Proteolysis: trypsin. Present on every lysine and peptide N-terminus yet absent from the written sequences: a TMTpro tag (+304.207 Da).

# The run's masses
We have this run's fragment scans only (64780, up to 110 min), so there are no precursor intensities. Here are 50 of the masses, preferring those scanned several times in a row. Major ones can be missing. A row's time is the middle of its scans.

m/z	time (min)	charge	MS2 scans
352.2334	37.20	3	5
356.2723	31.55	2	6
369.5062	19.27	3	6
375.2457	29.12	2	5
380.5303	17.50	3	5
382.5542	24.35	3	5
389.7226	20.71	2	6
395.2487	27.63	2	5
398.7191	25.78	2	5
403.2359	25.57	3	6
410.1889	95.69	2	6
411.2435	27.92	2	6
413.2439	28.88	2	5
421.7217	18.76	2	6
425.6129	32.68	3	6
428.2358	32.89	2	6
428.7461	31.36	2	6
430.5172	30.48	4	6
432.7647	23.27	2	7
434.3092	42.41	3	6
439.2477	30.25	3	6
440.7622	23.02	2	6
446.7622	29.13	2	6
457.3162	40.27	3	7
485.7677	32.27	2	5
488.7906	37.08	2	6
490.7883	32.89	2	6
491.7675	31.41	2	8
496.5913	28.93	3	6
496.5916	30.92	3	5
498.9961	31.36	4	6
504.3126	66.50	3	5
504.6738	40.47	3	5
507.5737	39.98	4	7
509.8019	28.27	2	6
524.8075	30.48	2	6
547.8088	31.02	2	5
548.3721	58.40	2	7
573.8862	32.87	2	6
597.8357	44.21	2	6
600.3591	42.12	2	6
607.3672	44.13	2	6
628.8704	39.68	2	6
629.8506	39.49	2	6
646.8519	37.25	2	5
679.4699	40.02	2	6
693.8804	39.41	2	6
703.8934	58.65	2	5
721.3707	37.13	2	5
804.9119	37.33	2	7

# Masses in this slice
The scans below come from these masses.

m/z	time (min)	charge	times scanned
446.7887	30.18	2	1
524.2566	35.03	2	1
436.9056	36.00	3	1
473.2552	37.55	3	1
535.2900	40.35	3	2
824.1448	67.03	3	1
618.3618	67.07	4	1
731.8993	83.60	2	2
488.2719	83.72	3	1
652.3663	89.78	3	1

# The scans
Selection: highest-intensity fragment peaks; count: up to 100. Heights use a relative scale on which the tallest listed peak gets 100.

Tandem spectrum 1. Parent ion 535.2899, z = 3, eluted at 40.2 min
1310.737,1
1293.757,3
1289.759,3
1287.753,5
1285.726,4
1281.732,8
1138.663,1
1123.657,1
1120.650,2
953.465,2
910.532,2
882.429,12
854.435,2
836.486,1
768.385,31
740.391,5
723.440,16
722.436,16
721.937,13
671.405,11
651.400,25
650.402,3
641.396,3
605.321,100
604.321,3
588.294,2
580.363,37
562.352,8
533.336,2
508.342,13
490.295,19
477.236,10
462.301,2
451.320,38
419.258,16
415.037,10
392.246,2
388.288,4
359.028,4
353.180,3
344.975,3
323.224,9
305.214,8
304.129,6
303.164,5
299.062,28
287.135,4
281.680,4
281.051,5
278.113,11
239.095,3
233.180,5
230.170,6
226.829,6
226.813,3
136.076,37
Candidates, best first:
- NADYNAAEK: secure
Ion assignments: 136.08 [Y immonium], 278.11 [int YN], 281.68 [y2-H2O^2+], 305.21 [tag ion], 419.26 [b1], 451.32 [y1], 462.30 [a2], 490.30 [b2], 562.35 [y2-H2O], 580.36 [y2], 588.29 [b3-NH3], 605.32 [b3], 651.40 [y3], 722.44 [y4], 740.39 [a4], 768.39 [b4], 836.49 [y5], 854.44 [a5], 882.43 [b5], 953.47 [b6]

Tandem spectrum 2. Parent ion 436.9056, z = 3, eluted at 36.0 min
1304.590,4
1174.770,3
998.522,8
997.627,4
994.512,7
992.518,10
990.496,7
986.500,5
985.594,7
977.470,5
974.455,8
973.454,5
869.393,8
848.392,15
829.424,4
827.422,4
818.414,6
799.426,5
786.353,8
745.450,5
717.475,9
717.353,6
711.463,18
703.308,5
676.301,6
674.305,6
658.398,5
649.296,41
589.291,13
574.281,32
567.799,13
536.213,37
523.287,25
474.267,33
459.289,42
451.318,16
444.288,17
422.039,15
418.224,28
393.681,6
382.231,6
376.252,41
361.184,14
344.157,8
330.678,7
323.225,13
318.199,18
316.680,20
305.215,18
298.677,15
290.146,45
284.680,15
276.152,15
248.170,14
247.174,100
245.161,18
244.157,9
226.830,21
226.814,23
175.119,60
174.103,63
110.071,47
Candidates, best first:
- RMQDIADR: secure
Ion assignments: 175.12 [y1], 290.15 [y2], 305.22 [tag ion], 344.16 [y3-NH3], 361.18 [y3], 418.22 [b4^2+], 474.27 [y4], 567.80 [b7^2+], 589.29 [y5], 717.35 [y6], 818.41 [b4-NH3], 848.39 [y7]

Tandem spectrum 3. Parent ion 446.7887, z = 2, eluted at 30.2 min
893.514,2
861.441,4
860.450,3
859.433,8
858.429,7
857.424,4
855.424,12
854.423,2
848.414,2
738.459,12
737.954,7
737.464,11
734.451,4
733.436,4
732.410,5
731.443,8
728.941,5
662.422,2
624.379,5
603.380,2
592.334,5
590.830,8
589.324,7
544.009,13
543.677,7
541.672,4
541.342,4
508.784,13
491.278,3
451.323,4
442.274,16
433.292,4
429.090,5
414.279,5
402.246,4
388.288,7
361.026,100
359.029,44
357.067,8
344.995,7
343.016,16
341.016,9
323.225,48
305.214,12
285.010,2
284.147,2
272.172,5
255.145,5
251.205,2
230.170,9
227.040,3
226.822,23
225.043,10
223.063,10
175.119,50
Candidates, best first: not identified

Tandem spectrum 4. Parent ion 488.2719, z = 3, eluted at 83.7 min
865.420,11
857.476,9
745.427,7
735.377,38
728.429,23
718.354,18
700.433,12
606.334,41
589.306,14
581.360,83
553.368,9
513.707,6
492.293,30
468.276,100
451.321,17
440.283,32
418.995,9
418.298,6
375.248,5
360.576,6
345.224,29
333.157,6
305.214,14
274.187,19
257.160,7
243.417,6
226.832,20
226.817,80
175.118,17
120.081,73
Candidates, best first:
- YLFENFAVR: secure
Ion assignments: 120.08 [F immonium], 175.12 [y1], 257.16 [y2-NH3], 274.19 [y2], 305.21 [tag ion], 333.16 [int NFA], 345.22 [y3], 440.28 [a1], 468.28 [b1], 492.29 [y4], 553.37 [a2], 581.36 [b2], 589.31 [y5-NH3], 606.33 [y5], 700.43 [a3], 718.35 [y6-NH3], 728.43 [b3], 735.38 [y6], 857.48 [b4], 865.42 [y7-NH3]

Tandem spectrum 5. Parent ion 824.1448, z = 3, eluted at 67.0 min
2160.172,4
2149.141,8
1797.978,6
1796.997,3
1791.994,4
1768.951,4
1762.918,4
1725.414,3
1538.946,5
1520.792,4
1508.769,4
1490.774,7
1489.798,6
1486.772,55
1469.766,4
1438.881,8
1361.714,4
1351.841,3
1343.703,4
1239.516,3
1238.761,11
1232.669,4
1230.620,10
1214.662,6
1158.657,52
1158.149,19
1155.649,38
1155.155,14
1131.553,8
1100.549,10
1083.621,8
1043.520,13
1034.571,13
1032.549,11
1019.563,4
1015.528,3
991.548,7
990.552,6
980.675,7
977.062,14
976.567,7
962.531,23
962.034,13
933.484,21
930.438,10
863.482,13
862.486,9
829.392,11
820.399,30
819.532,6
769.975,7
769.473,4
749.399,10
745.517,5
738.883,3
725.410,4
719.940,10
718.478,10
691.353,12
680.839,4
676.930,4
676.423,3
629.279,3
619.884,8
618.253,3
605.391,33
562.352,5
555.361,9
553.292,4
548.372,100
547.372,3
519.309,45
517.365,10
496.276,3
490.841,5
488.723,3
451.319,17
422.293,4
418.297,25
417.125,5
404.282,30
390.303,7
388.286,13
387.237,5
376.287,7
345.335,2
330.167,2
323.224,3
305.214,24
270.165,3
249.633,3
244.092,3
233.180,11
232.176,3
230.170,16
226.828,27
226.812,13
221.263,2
Candidates, best first:
- VN(deam)GDEIVSIEEKPK: secure
Ion assignments: 305.21 [tag ion], 330.17 [int SIE], 376.29 [a1], 404.28 [b1], 417.13 [int N(deam)GDE], 451.32 [y1], 490.84 [y3^2+], 519.31 [b2], 548.37 [y2], 555.36 [y4^2+], 619.88 [y5^2+], 676.42 [y6^2+], 676.93 [y6^2+ isotope], 691.35 [b4], 719.94 [y7^2+], 769.47 [y8^2+], 769.98 [y8^2+ isotope], 820.40 [b5], 933.48 [b6], 962.03 [b12^2+], 962.53 [b12^2+ isotope], 976.57 [y12^2+], 977.06 [y12^2+ isotope], 980.68 [y3], 1015.53 [b7-NH3], 1032.55 [b7], 1214.66 [b9-H2O], 1232.67 [b9], 1238.76 [y5], 1343.70 [b10-H2O], 1351.84 [y6], 1361.71 [b10], 1438.88 [y7]

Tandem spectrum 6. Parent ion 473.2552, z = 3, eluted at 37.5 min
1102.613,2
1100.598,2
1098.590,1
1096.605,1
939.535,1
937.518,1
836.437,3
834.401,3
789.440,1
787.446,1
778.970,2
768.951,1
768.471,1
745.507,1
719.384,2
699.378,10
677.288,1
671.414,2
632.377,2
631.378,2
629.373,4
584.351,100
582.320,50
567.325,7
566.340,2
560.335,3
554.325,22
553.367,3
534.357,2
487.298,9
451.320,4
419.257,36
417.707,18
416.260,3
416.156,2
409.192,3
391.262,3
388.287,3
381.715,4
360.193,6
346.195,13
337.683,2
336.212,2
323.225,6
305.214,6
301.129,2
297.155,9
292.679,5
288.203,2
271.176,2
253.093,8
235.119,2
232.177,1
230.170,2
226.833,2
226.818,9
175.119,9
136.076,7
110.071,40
Candidates, best first:
- NYHDPAQLR: secure
Ion assignments: 110.07 [H immonium], 136.08 [Y immonium], 175.12 [y1], 253.09 [int HD], 271.18 [y2-NH3], 288.20 [y2], 292.68 [y5^2+], 297.16 [int PAQ], 301.13 [int YH], 305.21 [tag ion], 360.19 [b3^2+], 391.26 [a1], 409.19 [b4-NH3^2+], 416.16 [int YHD], 416.26 [y3], 417.71 [b4^2+], 419.26 [b1], 487.30 [y4], 554.33 [a2], 567.33 [y5-NH3], 582.32 [b2], 584.35 [y5], 699.38 [y6], 719.38 [b3], 834.40 [b4], 836.44 [y7]

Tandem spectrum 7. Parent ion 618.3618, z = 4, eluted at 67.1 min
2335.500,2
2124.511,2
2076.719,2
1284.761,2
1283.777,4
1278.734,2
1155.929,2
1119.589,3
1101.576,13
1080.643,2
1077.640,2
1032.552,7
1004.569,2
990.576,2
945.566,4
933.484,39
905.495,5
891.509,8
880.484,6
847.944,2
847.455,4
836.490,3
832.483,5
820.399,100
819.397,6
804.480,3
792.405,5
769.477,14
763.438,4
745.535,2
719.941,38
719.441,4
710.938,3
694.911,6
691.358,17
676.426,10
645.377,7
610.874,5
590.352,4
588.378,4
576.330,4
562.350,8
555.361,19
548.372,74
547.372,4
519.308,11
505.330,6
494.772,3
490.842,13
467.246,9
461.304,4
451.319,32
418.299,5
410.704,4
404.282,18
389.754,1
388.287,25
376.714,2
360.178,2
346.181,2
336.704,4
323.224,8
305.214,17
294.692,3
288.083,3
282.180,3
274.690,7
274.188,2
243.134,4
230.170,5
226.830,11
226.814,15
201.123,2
Same neutral mass as scan 5, in a different charge state and at about the same time. The peaks in common include scan 5's b7, y1, y2, y3^2+, y4^2+, y6^2+, y7^2+ and y8^2+.
Candidates, best first:
- VN(deam)GDEIVSIEEKPK: secure
Ion assignments: 201.12 [int SI], 243.13 [int EI], 274.69 [y2^2+], 288.08 [int N(deam)GD], 305.21 [tag ion], 404.28 [b1], 451.32 [y1], 490.84 [y3^2+], 519.31 [b2], 548.37 [y2], 555.36 [y4^2+], 562.35 [int EK], 576.33 [b3], 610.87 [y5-H2O^2+], 676.43 [y6^2+], 691.36 [b4], 710.94 [y7-H2O^2+], 719.94 [y7^2+], 769.48 [y8^2+], 792.41 [a5], 804.48 [int IEEK], 820.40 [b5], 905.50 [a6], 933.48 [b6], 1032.55 [b7], 1101.58 [b8-H2O], 1119.59 [b8]

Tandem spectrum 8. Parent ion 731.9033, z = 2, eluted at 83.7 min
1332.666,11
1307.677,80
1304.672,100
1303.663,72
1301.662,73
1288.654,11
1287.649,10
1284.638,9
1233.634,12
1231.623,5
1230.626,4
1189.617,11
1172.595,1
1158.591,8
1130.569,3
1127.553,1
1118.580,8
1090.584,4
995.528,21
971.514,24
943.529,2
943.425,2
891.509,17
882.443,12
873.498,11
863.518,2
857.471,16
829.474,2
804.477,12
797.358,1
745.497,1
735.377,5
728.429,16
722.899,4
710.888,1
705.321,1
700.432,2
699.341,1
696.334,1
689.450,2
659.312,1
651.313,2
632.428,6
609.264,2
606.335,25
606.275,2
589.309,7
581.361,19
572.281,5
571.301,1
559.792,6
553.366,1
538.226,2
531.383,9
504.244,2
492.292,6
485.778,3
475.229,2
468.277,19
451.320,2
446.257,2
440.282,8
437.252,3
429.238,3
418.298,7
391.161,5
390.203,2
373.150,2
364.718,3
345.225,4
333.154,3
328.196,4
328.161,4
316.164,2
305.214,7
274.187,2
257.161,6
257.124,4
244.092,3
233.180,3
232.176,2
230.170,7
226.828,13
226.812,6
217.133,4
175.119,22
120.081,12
The same neutral mass as scan 4, at another charge and at about the same time. The peaks in common include that scan's b3, b4, y1, y2, y3, y4, y5 and y6.
Candidates, best first:
- YLFENFAVR: secure
Ion assignments: 120.08 [F immonium], 175.12 [y1], 257.16 [y2-NH3], 274.19 [y2], 305.21 [tag ion], 328.20 [y3-NH3], 333.15 [int NFA], 345.23 [y3], 373.15 [int FEN-H2O], 390.20 [int LFE], 391.16 [int FEN], 440.28 [a1], 468.28 [b1], 492.29 [y4], 504.24 [int LFEN], 538.23 [int FENF], 553.37 [a2], 581.36 [b2], 589.31 [y5-NH3], 606.34 [y5], 700.43 [a3], 722.90 [parent-H2O^2+], 728.43 [b3], 735.38 [y6], 829.47 [a4], 857.47 [b4], 882.44 [y7], 971.51 [b5], 995.53 [y8], 1090.58 [a6], 1118.58 [b6], 1172.60 [b7-NH3], 1189.62 [b7]

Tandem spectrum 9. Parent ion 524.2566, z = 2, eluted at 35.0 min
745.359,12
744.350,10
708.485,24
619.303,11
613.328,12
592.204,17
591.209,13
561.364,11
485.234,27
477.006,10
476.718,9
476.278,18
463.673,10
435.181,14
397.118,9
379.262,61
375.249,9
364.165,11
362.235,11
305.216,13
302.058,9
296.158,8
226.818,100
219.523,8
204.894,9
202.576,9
Candidates, best first: no peptide assigned

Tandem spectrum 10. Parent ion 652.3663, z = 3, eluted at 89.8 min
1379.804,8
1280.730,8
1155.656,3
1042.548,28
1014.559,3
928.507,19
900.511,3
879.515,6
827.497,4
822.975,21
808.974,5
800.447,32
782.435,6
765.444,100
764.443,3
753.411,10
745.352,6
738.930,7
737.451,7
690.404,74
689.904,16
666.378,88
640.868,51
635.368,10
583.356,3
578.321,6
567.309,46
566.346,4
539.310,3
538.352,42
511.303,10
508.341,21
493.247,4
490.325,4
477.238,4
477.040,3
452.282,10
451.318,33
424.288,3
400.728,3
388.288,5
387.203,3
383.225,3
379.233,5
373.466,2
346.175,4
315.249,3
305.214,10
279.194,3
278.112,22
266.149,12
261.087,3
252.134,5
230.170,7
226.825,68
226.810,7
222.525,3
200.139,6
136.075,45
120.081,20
Candidates, best first:
- FDVVYNLFN(deam)SK: probable
Ion assignments: 120.08 [F immonium], 136.08 [Y immonium], 278.11 [int YN], 305.21 [tag ion], 400.73 [y4^2+], 424.29 [a1], 451.32 [y1], 452.28 [b1], 477.24 [int DVVY], 538.35 [y2], 539.31 [a2], 567.31 [b2], 635.37 [y3-H2O], 666.38 [b3], 737.45 [a4], 765.44 [b4], 782.44 [y4-H2O], 800.45 [y4], 900.51 [a5], 928.51 [b5], 1014.56 [a6], 1042.55 [b6]

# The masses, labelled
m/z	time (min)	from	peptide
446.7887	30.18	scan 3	unknown
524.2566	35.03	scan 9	unknown
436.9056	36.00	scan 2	RMQDIADR
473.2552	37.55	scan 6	NYHDPAQLR
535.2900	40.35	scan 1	NADYNAAEK
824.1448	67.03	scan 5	VN(deam)GDEIVSIEEKPK
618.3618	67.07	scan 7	VN(deam)GDEIVSIEEKPK
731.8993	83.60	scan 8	YLFENFAVR
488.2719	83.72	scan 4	YLFENFAVR
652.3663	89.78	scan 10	FDVVYNLFN(deam)SK